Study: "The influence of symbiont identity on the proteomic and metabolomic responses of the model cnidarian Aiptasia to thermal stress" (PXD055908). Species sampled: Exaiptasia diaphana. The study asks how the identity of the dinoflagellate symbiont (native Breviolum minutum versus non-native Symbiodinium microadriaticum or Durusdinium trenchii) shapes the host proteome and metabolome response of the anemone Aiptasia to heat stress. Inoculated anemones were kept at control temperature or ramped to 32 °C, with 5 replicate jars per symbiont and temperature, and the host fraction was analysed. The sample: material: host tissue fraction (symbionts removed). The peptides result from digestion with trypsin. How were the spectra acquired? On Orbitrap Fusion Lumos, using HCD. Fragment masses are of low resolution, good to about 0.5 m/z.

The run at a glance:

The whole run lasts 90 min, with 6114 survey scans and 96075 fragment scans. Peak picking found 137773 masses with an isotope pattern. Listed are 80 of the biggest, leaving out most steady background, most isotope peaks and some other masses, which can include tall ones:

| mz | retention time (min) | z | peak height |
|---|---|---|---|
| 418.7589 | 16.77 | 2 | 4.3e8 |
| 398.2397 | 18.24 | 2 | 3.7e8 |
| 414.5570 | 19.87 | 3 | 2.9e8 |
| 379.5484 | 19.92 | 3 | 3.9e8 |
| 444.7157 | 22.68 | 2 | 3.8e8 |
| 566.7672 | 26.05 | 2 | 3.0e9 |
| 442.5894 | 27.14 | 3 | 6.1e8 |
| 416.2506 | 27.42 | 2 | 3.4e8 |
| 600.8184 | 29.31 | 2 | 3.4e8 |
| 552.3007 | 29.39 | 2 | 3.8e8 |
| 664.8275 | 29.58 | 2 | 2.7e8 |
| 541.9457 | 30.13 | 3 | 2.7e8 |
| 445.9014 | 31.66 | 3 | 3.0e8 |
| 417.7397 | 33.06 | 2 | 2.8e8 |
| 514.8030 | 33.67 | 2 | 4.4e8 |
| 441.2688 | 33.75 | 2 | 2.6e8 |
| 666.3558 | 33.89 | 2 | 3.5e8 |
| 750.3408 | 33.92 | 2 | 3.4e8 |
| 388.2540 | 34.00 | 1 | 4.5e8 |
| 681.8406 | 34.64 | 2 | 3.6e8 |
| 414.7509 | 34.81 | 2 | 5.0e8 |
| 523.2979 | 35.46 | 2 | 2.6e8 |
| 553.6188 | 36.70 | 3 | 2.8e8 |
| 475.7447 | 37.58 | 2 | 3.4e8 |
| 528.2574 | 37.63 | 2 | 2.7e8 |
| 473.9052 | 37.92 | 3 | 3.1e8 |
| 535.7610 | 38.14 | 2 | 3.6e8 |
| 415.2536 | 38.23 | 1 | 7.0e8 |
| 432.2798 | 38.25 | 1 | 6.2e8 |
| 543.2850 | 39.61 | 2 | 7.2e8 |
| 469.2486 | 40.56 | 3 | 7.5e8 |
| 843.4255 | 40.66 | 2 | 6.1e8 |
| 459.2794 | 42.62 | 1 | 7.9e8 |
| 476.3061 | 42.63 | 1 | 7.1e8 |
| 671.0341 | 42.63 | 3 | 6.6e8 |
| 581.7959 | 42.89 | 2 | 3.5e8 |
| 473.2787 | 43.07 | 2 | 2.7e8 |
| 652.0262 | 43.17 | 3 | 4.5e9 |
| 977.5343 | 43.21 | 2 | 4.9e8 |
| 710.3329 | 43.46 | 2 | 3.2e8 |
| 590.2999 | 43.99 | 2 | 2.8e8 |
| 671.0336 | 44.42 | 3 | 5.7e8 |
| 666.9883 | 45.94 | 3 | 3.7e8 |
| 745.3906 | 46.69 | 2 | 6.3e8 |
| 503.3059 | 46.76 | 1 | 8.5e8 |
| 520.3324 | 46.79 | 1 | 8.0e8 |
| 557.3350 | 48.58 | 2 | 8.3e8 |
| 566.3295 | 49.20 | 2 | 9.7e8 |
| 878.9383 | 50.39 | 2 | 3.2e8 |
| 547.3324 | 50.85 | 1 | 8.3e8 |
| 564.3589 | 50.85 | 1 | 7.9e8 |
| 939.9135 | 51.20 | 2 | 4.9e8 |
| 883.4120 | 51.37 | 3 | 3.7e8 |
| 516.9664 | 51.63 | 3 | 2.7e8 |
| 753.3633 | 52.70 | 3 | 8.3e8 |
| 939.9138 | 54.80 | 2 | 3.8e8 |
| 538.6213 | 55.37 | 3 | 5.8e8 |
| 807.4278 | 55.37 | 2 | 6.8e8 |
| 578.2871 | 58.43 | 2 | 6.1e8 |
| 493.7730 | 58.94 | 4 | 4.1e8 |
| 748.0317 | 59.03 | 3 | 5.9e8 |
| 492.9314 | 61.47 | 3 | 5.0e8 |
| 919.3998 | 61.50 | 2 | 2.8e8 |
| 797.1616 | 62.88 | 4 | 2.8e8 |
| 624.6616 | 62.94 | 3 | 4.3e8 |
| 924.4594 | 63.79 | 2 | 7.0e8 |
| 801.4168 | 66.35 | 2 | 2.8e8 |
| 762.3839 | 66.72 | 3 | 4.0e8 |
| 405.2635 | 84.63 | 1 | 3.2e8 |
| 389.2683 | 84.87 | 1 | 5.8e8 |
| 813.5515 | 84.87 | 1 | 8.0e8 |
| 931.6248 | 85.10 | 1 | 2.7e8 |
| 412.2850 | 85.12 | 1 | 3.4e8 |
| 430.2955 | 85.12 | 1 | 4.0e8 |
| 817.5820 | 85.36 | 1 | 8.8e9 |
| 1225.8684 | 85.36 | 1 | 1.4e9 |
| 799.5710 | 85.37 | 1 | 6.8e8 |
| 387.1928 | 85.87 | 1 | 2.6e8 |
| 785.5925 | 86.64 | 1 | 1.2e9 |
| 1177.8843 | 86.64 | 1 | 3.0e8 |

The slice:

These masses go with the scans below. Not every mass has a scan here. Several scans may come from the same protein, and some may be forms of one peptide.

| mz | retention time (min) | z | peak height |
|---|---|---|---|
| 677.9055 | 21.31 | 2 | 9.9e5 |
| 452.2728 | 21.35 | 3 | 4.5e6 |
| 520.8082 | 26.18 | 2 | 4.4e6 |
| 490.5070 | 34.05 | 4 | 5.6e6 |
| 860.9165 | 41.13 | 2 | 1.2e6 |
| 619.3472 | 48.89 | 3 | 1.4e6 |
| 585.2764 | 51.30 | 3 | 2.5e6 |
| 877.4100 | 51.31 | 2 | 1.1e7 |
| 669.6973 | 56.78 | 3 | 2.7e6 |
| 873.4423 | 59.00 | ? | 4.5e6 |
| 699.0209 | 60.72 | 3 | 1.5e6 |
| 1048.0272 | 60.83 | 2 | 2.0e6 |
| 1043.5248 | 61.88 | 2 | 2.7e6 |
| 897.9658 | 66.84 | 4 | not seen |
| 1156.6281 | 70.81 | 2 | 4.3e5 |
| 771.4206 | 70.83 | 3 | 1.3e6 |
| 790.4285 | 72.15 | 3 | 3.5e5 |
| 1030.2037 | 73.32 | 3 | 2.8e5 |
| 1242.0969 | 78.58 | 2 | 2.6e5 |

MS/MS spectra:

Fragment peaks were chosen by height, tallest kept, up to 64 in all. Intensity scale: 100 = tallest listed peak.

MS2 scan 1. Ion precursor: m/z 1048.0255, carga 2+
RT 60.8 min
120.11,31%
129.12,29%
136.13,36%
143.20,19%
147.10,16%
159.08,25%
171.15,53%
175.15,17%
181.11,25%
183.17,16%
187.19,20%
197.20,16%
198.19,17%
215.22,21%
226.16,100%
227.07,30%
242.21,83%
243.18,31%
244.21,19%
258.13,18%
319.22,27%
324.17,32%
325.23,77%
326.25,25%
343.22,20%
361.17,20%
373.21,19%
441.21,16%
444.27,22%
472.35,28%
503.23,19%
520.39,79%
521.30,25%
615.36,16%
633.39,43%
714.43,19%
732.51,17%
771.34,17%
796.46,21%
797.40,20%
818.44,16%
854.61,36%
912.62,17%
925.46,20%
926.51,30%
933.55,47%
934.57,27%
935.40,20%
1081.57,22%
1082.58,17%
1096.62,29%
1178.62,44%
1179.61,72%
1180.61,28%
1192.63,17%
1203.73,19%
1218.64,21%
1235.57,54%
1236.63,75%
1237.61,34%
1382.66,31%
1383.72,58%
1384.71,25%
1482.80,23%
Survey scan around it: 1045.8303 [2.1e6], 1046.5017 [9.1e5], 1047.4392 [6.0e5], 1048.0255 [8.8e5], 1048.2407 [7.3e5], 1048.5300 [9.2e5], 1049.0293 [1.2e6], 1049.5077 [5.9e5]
Proposed peptide: VAAFPQVFGPGVEYNAETAK (high)
Source protein: Uncharacterized protein (A0A913YK56)
Peak annotations: y(1) 147.10 | y(3) 319.22 | y(6) 633.39 | y(7) 796.46 | y(8) 925.46 | y(10) 1081.57 | y(11) 1178.62 | y(12) 1235.57 | y(13) 1382.66 | b(2) 171.15 | b(3) 242.21 | y(1)-H2O 129.12 | y(6)-H2O 615.36 | y(12)-NH3 1218.64 | y(14)-H2O++ 732.51 | a(2) 143.20 | a(4) 361.17 | imm. F 120.11 | imm. Y 136.13 | y(10) isotope 1082.58

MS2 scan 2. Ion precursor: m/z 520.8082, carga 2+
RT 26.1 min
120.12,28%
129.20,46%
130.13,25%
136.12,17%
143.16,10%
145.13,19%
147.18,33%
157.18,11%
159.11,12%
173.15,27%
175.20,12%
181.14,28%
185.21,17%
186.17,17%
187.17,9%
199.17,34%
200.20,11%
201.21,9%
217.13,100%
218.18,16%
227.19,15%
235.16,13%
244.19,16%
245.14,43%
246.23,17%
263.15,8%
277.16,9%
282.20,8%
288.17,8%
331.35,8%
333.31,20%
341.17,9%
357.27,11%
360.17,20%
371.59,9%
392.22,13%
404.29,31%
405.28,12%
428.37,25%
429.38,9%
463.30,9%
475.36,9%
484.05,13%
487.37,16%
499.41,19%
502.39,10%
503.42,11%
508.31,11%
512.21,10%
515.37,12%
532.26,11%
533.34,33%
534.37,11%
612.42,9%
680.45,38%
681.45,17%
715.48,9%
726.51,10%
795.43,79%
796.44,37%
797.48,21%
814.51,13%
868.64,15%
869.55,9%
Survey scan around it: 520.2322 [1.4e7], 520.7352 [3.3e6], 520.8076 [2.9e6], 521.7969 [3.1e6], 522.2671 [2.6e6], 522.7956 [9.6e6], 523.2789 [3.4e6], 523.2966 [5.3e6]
Proposed peptide: TAAANLAPAIK (medium); TAAANLAPIAK (very low)
Two adjacent residues could be the other way round.
Source protein: Uncharacterized protein (A0A913YK56), if the peptide is right
Peak annotations (top candidate): y(1) 147.18 | y(3) 331.35 | y(4) 428.37 | y(5) 499.41 | y(6) 612.42 | y(7) 726.51 | y(9) 868.64 | b(2) 173.15 | b(3) 244.19 | y(1)-H2O 129.20 | a(2) 145.13 | y(4) isotope 429.38 | y(9) isotope 869.55

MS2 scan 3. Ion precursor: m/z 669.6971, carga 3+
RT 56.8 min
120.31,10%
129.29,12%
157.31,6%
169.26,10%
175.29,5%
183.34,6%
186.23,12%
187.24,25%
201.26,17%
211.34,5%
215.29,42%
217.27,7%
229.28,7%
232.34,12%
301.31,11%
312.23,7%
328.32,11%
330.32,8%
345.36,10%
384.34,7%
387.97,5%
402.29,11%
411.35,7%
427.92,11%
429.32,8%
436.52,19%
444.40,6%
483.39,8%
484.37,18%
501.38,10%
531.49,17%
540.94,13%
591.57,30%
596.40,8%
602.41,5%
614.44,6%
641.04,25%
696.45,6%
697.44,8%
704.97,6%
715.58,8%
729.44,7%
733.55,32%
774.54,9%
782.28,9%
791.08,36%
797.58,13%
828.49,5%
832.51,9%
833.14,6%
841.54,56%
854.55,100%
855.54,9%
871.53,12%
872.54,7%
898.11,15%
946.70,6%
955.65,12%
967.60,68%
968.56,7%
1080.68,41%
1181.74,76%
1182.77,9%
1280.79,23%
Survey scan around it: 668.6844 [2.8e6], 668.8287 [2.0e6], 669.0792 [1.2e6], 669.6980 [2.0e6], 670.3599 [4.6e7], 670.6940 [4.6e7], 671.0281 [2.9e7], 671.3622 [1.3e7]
Proposed peptide: unidentified

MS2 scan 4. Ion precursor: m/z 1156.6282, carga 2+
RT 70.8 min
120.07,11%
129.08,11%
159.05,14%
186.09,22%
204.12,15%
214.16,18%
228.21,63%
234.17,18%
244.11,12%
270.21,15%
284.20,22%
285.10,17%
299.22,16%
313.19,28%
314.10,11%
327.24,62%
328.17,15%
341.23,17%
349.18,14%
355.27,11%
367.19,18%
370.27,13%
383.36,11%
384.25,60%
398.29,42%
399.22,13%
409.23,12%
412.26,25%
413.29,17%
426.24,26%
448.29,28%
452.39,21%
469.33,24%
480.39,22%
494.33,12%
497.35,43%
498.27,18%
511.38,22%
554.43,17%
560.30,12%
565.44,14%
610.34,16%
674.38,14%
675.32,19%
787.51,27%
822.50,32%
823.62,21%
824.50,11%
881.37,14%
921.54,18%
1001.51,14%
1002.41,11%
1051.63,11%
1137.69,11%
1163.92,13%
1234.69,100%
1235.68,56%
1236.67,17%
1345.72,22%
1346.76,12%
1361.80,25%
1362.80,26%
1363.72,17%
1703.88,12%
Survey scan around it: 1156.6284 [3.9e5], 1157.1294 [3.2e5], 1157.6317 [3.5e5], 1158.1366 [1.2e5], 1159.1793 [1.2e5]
Proposed peptide: INVVAIGPSVQPSEVFNIVDSK (high)
Source protein: Uncharacterized protein (A0A913YK56)
Peak annotations: y(2) 234.17 | y(3) 349.18 | y(4) 448.29 | y(6) 675.32 | y(7) 822.50 | y(8) 921.54 | y(10) 1137.69 | y(11) 1234.69 | y(12) 1362.80 | b(2) 228.21 | b(3) 327.24 | b(4) 426.24 | b(5) 497.35 | b(6) 610.34 | y(1)-H2O 129.08 | y(12)-NH3 1345.72 | b(4)-NH3 409.23 | b(5)-NH3 480.39 | a(3) 299.22 | a(4) 398.29 | a(5) 469.33 | imm. F 120.07 | b(5) isotope 498.27 | y(7) isotope 823.62 | y(11) isotope 1235.68 | y(12)-NH3 isotope 1346.76 | y(12) isotope 1363.72

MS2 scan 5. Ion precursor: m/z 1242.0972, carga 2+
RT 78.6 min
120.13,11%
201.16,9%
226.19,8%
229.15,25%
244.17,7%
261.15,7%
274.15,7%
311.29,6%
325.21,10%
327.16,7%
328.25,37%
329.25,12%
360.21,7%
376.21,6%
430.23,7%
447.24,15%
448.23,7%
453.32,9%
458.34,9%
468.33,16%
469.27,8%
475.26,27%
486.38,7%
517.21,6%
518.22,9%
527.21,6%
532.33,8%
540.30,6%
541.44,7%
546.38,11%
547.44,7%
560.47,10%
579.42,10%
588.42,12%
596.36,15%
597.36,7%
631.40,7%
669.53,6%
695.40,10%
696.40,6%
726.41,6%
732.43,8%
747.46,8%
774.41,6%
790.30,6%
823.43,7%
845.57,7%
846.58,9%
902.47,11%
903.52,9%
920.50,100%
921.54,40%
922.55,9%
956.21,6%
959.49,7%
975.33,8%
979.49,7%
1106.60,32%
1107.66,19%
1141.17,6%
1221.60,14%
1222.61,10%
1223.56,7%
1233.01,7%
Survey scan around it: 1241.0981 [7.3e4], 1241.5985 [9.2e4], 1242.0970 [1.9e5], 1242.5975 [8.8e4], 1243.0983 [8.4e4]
Proposed peptide: DIVFLADASDDVDWPQVQSFSK with an M+1 precursor (high)
Source protein: Uncharacterized protein (A0A913YK56)
Peak annotations: y(4) 468.33 | y(5) 596.36 | y(6) 695.40 | y(7) 823.43 | y(8) 920.50 | y(9) 1106.60 | y(10) 1221.60 | b(2) 229.15 | b(3) 328.25 | b(4) 475.26 | b(5) 588.42 | b(7) 774.41 | b(8) 845.57 | y(8)-H2O 902.47 | a(2) 201.16 | a(4) 447.24 | a(5) 560.47 | a(6) 631.40 | imm. F 120.13 | y(5) isotope 597.36 | y(6) isotope 696.40 | y(8) isotope 921.54 | y(9) isotope 1107.66 | y(10) isotope 1222.61

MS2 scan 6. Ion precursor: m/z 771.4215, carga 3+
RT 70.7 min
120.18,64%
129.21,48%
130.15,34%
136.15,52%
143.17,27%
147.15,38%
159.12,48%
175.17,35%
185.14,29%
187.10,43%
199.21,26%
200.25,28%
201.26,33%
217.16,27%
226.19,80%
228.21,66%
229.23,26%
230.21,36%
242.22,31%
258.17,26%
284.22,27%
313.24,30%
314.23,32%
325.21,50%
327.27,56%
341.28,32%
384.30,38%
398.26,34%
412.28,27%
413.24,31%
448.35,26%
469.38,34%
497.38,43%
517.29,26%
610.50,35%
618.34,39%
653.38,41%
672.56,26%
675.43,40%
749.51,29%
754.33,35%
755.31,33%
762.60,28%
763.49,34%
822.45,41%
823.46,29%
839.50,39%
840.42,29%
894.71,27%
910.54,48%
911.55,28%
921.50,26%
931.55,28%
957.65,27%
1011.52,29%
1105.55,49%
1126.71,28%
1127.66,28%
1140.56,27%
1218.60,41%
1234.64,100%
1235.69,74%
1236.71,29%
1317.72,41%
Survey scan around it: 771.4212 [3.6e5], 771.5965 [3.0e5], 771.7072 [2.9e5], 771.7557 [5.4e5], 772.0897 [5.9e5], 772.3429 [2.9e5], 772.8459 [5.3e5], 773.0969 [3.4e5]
Same neutral mass as scan 4, in a different charge state and at about the same time. Shared peaks include that scan's b(3), b(5), b(6), y(4), y(6), y(7), y(8) and y(11).
Proposed peptide: INVVAIGPSVQPSEVFNIVDSK (high)
Source protein: Uncharacterized protein (A0A913YK56)
Peak annotations: y(1) 147.15 | y(3)++ 175.17 | y(4) 448.35 | y(6) 675.43 | y(7) 822.45 | y(8) 921.50 | y(11) 1234.64 | b(2) 228.21 | b(3) 327.27 | b(5) 497.38 | b(6) 610.50 | y(1)-H2O 129.21 | y(2)-NH3 217.16 | a(2) 200.25 | imm. F 120.18 | y(11) isotope 1235.69

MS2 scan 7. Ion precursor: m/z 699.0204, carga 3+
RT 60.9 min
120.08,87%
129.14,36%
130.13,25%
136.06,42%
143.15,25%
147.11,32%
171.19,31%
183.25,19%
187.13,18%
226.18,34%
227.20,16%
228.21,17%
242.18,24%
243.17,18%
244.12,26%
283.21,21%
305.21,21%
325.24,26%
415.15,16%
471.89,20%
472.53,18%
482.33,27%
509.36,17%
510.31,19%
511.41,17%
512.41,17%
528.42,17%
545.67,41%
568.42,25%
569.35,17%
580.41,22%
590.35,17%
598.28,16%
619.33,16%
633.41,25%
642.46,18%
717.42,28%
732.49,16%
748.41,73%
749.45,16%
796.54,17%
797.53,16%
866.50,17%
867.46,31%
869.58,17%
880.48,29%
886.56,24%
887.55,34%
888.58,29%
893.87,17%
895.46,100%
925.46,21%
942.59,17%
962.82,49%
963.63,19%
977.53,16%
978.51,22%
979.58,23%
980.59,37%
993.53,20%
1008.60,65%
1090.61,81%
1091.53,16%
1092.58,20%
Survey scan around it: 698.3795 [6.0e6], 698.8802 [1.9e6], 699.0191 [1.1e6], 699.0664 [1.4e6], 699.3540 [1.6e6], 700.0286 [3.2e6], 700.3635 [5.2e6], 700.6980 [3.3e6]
The same neutral mass as scan 1, at another charge and at about the same time. Recurring here: scan 1's b(2), b(3), y(1), y(6), y(7) and y(8).
Proposed peptide: VAAFPQVFGPGVEYNAETAK (fairly high)
Source protein: Uncharacterized protein (A0A913YK56)
Peak annotations: y(1) 147.11 | y(6) 633.41 | y(7) 796.54 | y(8) 925.46 | y(18)++ 962.82 | b(2) 171.19 | b(3) 242.18 | y(1)-H2O 129.14 | a(2) 143.15 | imm. F 120.08 | imm. Y 136.06

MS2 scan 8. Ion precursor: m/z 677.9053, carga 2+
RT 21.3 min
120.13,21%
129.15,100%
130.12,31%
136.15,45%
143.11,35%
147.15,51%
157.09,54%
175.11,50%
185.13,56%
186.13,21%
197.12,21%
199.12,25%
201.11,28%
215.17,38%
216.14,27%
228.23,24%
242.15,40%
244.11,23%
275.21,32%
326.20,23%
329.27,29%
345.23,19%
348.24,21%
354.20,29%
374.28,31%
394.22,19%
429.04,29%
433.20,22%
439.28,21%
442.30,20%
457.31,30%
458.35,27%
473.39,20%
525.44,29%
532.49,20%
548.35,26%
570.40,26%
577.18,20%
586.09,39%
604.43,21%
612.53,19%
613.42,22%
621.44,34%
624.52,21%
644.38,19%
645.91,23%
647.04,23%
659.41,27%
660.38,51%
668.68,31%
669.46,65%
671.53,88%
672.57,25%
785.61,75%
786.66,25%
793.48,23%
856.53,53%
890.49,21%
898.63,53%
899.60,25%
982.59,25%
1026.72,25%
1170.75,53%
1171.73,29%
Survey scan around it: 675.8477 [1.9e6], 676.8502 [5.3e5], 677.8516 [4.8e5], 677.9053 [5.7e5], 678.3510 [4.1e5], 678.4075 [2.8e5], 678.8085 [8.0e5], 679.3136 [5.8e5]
Proposed peptide: LAGSQLNPTVVKK (high)
Source protein: Uncharacterized protein (A0A913YK56)
Peak annotations: y(1) 147.15 | y(2) 275.21 | y(3) 374.28 | y(4) 473.39 | y(6) 671.53 | y(7) 785.61 | y(8) 898.63 | y(9) 1026.72 | y(11) 1170.75 | y(11)++ 586.09 | y(12)++ 621.44 | b(2) 185.13 | b(3) 242.15 | b(4) 329.27 | b(5) 457.31 | b(6) 570.40 | y(1)-H2O 129.15 | b(5)-H2O 439.28 | a(2) 157.09 | precursor-H2O++ 668.68 | y(6) isotope 672.57 | y(7) isotope 786.66 | y(8) isotope 899.60 | y(11) isotope 1171.73

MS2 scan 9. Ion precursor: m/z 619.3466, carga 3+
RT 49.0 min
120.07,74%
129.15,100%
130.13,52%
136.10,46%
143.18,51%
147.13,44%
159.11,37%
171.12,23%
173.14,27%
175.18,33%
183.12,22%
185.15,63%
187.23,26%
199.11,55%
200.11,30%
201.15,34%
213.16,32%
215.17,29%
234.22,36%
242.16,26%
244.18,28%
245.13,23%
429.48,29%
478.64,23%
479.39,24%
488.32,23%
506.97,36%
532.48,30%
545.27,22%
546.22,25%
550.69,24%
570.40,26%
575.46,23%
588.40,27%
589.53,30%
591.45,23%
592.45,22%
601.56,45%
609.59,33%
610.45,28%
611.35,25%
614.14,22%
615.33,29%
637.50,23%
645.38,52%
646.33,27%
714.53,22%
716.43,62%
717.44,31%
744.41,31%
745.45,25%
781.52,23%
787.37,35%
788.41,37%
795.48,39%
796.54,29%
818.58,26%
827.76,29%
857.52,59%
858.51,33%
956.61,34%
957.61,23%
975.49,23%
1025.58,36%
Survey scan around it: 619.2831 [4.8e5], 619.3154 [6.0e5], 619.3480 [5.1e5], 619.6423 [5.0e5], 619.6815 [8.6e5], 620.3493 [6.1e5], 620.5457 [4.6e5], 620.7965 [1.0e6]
Proposed peptide: NGAKPYLLVLAAGPQDTK (high)
Source protein: Uncharacterized protein (A0A913YK56)
Peak annotations: y(1) 147.13 | y(5) 588.40 | y(6) 645.38 | y(7) 716.43 | y(8) 787.37 | b(7) 744.41 | b(8) 857.52 | b(8)++ 429.48 | b(9) 956.61 | y(1)-H2O 129.15 | a(3) 215.17 | imm. Y 136.10 | y(6) isotope 646.33 | y(7) isotope 717.44 | b(8) isotope 858.51 | b(9) isotope 957.61

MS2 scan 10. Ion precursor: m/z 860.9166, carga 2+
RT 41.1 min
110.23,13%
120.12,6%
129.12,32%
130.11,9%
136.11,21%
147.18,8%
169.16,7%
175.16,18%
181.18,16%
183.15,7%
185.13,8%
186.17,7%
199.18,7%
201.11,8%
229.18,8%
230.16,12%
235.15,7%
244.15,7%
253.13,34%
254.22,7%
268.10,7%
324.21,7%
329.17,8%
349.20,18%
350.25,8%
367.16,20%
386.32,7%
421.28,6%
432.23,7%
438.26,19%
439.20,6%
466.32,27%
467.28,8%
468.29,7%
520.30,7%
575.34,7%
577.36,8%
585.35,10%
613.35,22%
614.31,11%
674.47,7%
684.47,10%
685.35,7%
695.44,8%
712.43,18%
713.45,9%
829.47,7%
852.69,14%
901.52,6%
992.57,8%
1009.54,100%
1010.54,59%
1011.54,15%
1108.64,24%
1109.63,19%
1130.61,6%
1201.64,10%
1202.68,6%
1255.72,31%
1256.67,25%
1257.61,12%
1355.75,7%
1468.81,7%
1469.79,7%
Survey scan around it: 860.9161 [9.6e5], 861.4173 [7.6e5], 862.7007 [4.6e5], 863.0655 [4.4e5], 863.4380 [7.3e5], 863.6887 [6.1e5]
Proposed peptide: HDNVFVPSSYGTLER (high)
Source protein: Uncharacterized protein (A0A913YK56)
Peak annotations: y(1) 175.16 | y(5) 575.34 | y(9) 1009.54 | y(10) 1108.64 | y(11) 1255.72 | y(13) 1468.81 | b(2) 253.13 | b(3) 367.16 | b(4) 466.32 | b(5) 613.35 | b(6) 712.43 | y(9)-NH3 992.57 | b(2)-H2O 235.15 | b(3)-H2O 349.20 | b(6)-NH3 695.44 | a(4) 438.26 | a(5) 585.35 | a(6) 684.47 | imm. F 120.12 | imm. Y 136.11 | b(4) isotope 467.28 | b(5) isotope 614.31 | b(6) isotope 713.45 | y(9) isotope 1010.54 | y(10) isotope 1109.63 | y(11) isotope 1256.67 | y(13) isotope 1469.79

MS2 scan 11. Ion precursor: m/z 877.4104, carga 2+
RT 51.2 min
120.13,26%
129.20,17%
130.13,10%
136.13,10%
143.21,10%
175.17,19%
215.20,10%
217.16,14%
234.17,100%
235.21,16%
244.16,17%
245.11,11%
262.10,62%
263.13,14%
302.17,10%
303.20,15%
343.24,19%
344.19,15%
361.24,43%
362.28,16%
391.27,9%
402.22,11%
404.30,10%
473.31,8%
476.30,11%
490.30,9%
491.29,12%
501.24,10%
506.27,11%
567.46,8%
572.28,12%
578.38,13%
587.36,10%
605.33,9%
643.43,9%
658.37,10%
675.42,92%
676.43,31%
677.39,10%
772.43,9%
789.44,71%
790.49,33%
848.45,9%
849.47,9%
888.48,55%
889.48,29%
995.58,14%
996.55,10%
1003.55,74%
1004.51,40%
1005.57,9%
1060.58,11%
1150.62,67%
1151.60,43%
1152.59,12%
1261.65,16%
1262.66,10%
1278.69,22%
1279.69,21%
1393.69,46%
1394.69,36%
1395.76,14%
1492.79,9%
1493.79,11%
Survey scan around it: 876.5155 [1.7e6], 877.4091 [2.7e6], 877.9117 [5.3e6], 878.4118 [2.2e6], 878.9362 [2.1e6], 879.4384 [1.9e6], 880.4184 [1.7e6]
Proposed peptide: NFVDQFDVNPSSTGAR (high)
Source protein: Uncharacterized protein (A0A913YK56)
Peak annotations: y(1) 175.17 | y(3) 303.20 | y(4) 404.30 | y(5) 491.29 | y(6) 578.38 | y(7) 675.42 | y(8) 789.44 | y(9) 888.48 | y(10) 1003.55 | y(11) 1150.62 | y(12) 1278.69 | y(13) 1393.69 | y(14) 1492.79 | b(2) 262.10 | b(3) 361.24 | b(4) 476.30 | y(5)-H2O 473.31 | y(7)-NH3 658.37 | y(8)-NH3 772.43 | y(12)-NH3 1261.65 | b(2)-H2O 244.16 | b(3)-H2O 343.24 | b(5)-NH3 587.36 | b(7)-H2O 848.45 | a(2) 234.17 | imm. F 120.13 | y(7) isotope 676.43 | y(8) isotope 790.49 | y(9) isotope 889.48 | y(10) isotope 1004.51 | y(11) isotope 1151.60 | y(12)-NH3 isotope 1262.66 | y(12) isotope 1279.69 | y(13) isotope 1394.69 | y(14) isotope 1493.79

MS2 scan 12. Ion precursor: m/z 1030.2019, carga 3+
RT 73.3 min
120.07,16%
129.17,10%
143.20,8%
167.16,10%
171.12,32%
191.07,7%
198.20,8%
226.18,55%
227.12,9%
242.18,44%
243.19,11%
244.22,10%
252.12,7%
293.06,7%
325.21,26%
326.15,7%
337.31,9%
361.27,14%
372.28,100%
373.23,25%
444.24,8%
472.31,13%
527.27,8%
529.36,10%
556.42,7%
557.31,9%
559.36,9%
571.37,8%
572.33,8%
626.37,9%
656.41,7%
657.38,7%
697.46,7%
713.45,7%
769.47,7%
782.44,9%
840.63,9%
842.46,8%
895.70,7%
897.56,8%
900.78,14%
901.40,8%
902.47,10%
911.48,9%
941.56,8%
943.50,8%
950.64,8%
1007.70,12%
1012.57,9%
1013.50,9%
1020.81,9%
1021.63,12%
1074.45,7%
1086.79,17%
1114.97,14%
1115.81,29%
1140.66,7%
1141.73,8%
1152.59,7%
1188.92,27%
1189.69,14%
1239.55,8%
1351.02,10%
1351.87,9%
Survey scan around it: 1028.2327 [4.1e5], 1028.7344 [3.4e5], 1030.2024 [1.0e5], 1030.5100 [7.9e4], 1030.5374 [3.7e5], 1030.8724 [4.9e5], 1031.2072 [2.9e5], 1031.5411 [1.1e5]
Relative to scan 7, this peptide measures about 993.54 Da heavier. Shared peaks include scan 7's b(2) and b(3). Shifted by that mass: scan 7's y(1) to 1140.66 (y(10) here).
Proposed peptide: VAAFPQVFGPGVEYNAETAKDIIDAIPQK (high)
Source protein: Uncharacterized protein (A0A913YK56)
Peak annotations: y(3) 372.28 | y(5) 556.42 | y(8) 897.56 | y(9) 1012.57 | y(10) 1140.66 | y(16)++ 895.70 | y(20)++ 1086.79 | y(21)++ 1114.97 | y(22)++ 1188.92 | y(25)++ 1351.02 | b(2) 171.12 | b(3) 242.18 | b(7) 713.45 | y(1)-H2O 129.17 | b(8)-H2O 842.46 | b(12)-H2O 1152.59 | a(2) 143.20 | a(4) 361.27 | imm. F 120.07 | y(3) isotope 373.23

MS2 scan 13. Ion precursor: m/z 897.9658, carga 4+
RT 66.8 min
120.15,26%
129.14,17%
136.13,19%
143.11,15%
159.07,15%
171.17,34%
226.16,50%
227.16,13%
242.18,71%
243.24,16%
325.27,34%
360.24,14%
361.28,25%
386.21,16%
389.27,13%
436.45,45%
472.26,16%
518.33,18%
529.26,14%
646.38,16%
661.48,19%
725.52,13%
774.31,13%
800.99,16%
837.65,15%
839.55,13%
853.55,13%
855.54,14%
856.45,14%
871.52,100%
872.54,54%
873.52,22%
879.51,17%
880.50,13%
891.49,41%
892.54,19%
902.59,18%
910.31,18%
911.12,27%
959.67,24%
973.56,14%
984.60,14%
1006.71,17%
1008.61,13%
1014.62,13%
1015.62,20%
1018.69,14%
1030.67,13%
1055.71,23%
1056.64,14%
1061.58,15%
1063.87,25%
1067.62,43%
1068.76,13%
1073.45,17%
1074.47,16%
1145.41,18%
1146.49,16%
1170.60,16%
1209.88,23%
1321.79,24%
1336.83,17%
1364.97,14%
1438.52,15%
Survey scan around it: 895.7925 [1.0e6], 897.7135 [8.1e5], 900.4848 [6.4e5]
Proposed peptide: VAAFPQVFGPGVEYNAETAKDIIDAIPQKGGQEK with an M+1 precursor (high)
Source protein: Uncharacterized protein (A0A913YK56)
Peak annotations: y(5) 518.33 | y(6) 646.38 | y(8) 871.52 | y(8)++ 436.45 | y(9) 984.60 | y(10) 1055.71 | y(19)++ 1006.71 | y(20)++ 1063.87 | y(21)++ 1145.41 | y(25)+++ 891.49 | y(26)++ 1364.97 | y(26)+++ 910.31 | y(27)++ 1438.52 | y(30)+++ 1067.62 | b(2) 171.17 | b(3) 242.18 | b(4) 389.27 | b(10) 1014.62 | y(1)-H2O 129.14 | y(3)-H2O 386.21 | a(2) 143.11 | a(4) 361.28 | y(11) or b(12) 1170.60 | y(22)++ or b(23)++ 1209.88 | imm. F 120.15 | imm. Y 136.13 | y(8) isotope 872.54 | y(10) isotope 1056.64

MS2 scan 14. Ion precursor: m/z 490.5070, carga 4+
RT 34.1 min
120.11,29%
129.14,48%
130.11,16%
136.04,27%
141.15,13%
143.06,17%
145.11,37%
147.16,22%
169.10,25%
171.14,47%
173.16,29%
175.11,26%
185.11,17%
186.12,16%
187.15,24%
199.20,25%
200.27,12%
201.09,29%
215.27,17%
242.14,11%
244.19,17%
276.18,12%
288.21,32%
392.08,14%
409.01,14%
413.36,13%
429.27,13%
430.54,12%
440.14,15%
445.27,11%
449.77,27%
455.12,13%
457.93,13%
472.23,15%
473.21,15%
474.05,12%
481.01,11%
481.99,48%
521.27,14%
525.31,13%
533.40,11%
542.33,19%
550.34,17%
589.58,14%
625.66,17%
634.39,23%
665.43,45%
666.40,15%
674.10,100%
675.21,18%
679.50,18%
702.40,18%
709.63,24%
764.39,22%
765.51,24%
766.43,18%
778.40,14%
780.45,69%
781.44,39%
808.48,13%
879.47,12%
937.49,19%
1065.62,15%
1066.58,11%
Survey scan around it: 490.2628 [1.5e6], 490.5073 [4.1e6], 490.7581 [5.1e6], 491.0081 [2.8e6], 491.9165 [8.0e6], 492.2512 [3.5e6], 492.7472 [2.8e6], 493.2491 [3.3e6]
Proposed peptide: TAAANLAPAIKEEHGFYR (high)
Source protein: Uncharacterized protein (A0A913YK56)
Peak annotations: y(1) 175.11 | y(5) 679.50 | y(6) 808.48 | y(7) 937.49 | y(8) 1065.62 | y(8)++ 533.40 | y(10)++ 625.66 | y(11)++ 674.10 | b(2) 173.16 | b(3) 244.19 | b(5) 429.27 | a(2) 145.11 | b(6)-NH3 or y(4)-NH3 525.31 | y(4) or b(6) 542.33 | y(12)++ or b(14)++ 709.63 | imm. F 120.11 | imm. Y 136.04 | y(8) isotope 1066.58

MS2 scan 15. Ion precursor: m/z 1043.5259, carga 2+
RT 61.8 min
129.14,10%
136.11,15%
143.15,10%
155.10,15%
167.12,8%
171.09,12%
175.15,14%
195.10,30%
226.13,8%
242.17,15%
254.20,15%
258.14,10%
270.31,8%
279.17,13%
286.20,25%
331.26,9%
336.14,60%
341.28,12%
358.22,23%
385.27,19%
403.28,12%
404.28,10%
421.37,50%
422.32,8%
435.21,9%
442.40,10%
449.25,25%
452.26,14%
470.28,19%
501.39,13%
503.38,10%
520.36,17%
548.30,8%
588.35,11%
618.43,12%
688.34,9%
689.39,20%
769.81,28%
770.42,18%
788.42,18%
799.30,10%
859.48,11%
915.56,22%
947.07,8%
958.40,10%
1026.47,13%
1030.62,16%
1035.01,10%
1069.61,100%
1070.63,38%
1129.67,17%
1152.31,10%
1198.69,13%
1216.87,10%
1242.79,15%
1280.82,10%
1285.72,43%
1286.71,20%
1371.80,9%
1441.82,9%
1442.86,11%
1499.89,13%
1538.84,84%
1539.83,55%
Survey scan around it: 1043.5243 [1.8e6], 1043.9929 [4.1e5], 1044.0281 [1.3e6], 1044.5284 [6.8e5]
Proposed peptide: YDGLVPGVSEPLAVAAQEDR (high)
Source protein: Uncharacterized protein (A0A913YK56)
Peak annotations: y(1) 175.15 | y(5) 618.43 | y(6) 689.39 | y(7) 788.42 | y(8) 859.48 | y(10) 1069.61 | y(11) 1198.69 | y(12) 1285.72 | y(14) 1441.82 | y(15) 1538.84 | b(2) 279.17 | b(3) 336.14 | b(4) 449.25 | b(5) 548.30 | a(5) 520.36 | y(10) isotope 1070.63 | y(12) isotope 1286.71

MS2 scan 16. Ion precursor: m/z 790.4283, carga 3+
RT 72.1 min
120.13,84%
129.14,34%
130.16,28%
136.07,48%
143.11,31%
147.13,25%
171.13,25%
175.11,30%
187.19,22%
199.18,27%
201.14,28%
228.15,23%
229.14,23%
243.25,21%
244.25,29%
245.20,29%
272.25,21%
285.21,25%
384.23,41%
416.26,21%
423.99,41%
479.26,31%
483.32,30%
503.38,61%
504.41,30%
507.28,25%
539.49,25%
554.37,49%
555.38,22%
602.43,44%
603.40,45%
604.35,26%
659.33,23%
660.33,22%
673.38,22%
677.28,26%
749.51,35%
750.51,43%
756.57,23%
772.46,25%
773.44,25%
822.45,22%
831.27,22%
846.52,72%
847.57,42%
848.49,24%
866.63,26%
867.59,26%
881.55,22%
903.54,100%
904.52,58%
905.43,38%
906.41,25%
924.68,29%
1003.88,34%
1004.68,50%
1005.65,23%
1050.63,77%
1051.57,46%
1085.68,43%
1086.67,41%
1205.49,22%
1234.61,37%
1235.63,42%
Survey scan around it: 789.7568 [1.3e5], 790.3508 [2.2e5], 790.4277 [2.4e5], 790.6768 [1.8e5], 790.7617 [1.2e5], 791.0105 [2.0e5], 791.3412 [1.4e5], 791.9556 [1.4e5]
Proposed peptide: (+57.02)-INVVAIGPSVQPSEVFNIVDSK (low)
Source protein: Uncharacterized protein (A0A913YK56), if the peptide is right
Peak annotations: y(1) 147.13 | y(3)++ 175.11 | y(7) 822.45 | y(9) 1050.63 | y(11) 1234.61 | b(1) 171.13 | b(2) 285.21 | b(3) 384.23 | b(4) 483.32 | b(5) 554.37 | y(1)-H2O 129.14 | a(1) 143.11 | imm. F 120.13 | b(5) isotope 555.38 | y(9) isotope 1051.57

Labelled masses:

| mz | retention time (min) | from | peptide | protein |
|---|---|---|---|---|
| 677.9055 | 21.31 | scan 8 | LAGSQLNPTVVKK | Uncharacterized protein (A0A913YK56) |
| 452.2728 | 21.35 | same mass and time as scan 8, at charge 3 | LAGSQLNPTVVKK | Uncharacterized protein (A0A913YK56) |
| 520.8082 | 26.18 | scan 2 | TAAANLAPAIK (uncertain) | Uncharacterized protein (A0A913YK56), if the peptide is right |
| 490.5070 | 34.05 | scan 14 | TAAANLAPAIKEEHGFYR | Uncharacterized protein (A0A913YK56) |
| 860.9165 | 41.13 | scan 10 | HDNVFVPSSYGTLER | Uncharacterized protein (A0A913YK56) |
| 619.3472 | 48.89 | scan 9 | NGAKPYLLVLAAGPQDTK | Uncharacterized protein (A0A913YK56) |
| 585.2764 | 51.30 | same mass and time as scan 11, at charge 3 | NFVDQFDVNPSSTGAR | Uncharacterized protein (A0A913YK56) |
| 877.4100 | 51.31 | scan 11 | NFVDQFDVNPSSTGAR | Uncharacterized protein (A0A913YK56) |
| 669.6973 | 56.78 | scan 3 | no label | - |
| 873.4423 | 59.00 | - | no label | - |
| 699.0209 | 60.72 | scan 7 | VAAFPQVFGPGVEYNAETAK | Uncharacterized protein (A0A913YK56) |
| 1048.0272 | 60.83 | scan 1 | VAAFPQVFGPGVEYNAETAK | Uncharacterized protein (A0A913YK56) |
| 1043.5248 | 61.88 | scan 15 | YDGLVPGVSEPLAVAAQEDR | Uncharacterized protein (A0A913YK56) |
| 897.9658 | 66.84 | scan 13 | VAAFPQVFGPGVEYNAETAKDIIDAIPQKGGQEK with an M+1 precursor | Uncharacterized protein (A0A913YK56) |
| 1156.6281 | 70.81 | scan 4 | INVVAIGPSVQPSEVFNIVDSK | Uncharacterized protein (A0A913YK56) |
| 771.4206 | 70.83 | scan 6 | INVVAIGPSVQPSEVFNIVDSK | Uncharacterized protein (A0A913YK56) |
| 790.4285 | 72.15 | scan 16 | (+57.02)-INVVAIGPSVQPSEVFNIVDSK (only a guess) | Uncharacterized protein (A0A913YK56), if the peptide is right |
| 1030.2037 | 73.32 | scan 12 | VAAFPQVFGPGVEYNAETAKDIIDAIPQK | Uncharacterized protein (A0A913YK56) |
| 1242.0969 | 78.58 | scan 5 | DIVFLADASDDVDWPQVQSFSK with an M+1 precursor | Uncharacterized protein (A0A913YK56) |

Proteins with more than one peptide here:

- Scans 1, 4, 5, 6, 7, 8, 9, 10, 11, 12, 13, 14 and 15: 11 peptides of Uncharacterized protein (A0A913YK56). These scans cover residues 7300-7315, 7334-7346, 7381-7398, 7452-7491, 7629-7662, 7739-7753, 7915-7936 and 7946-7965 of its 11210 residues. Scans 2 and 16 may belong here too.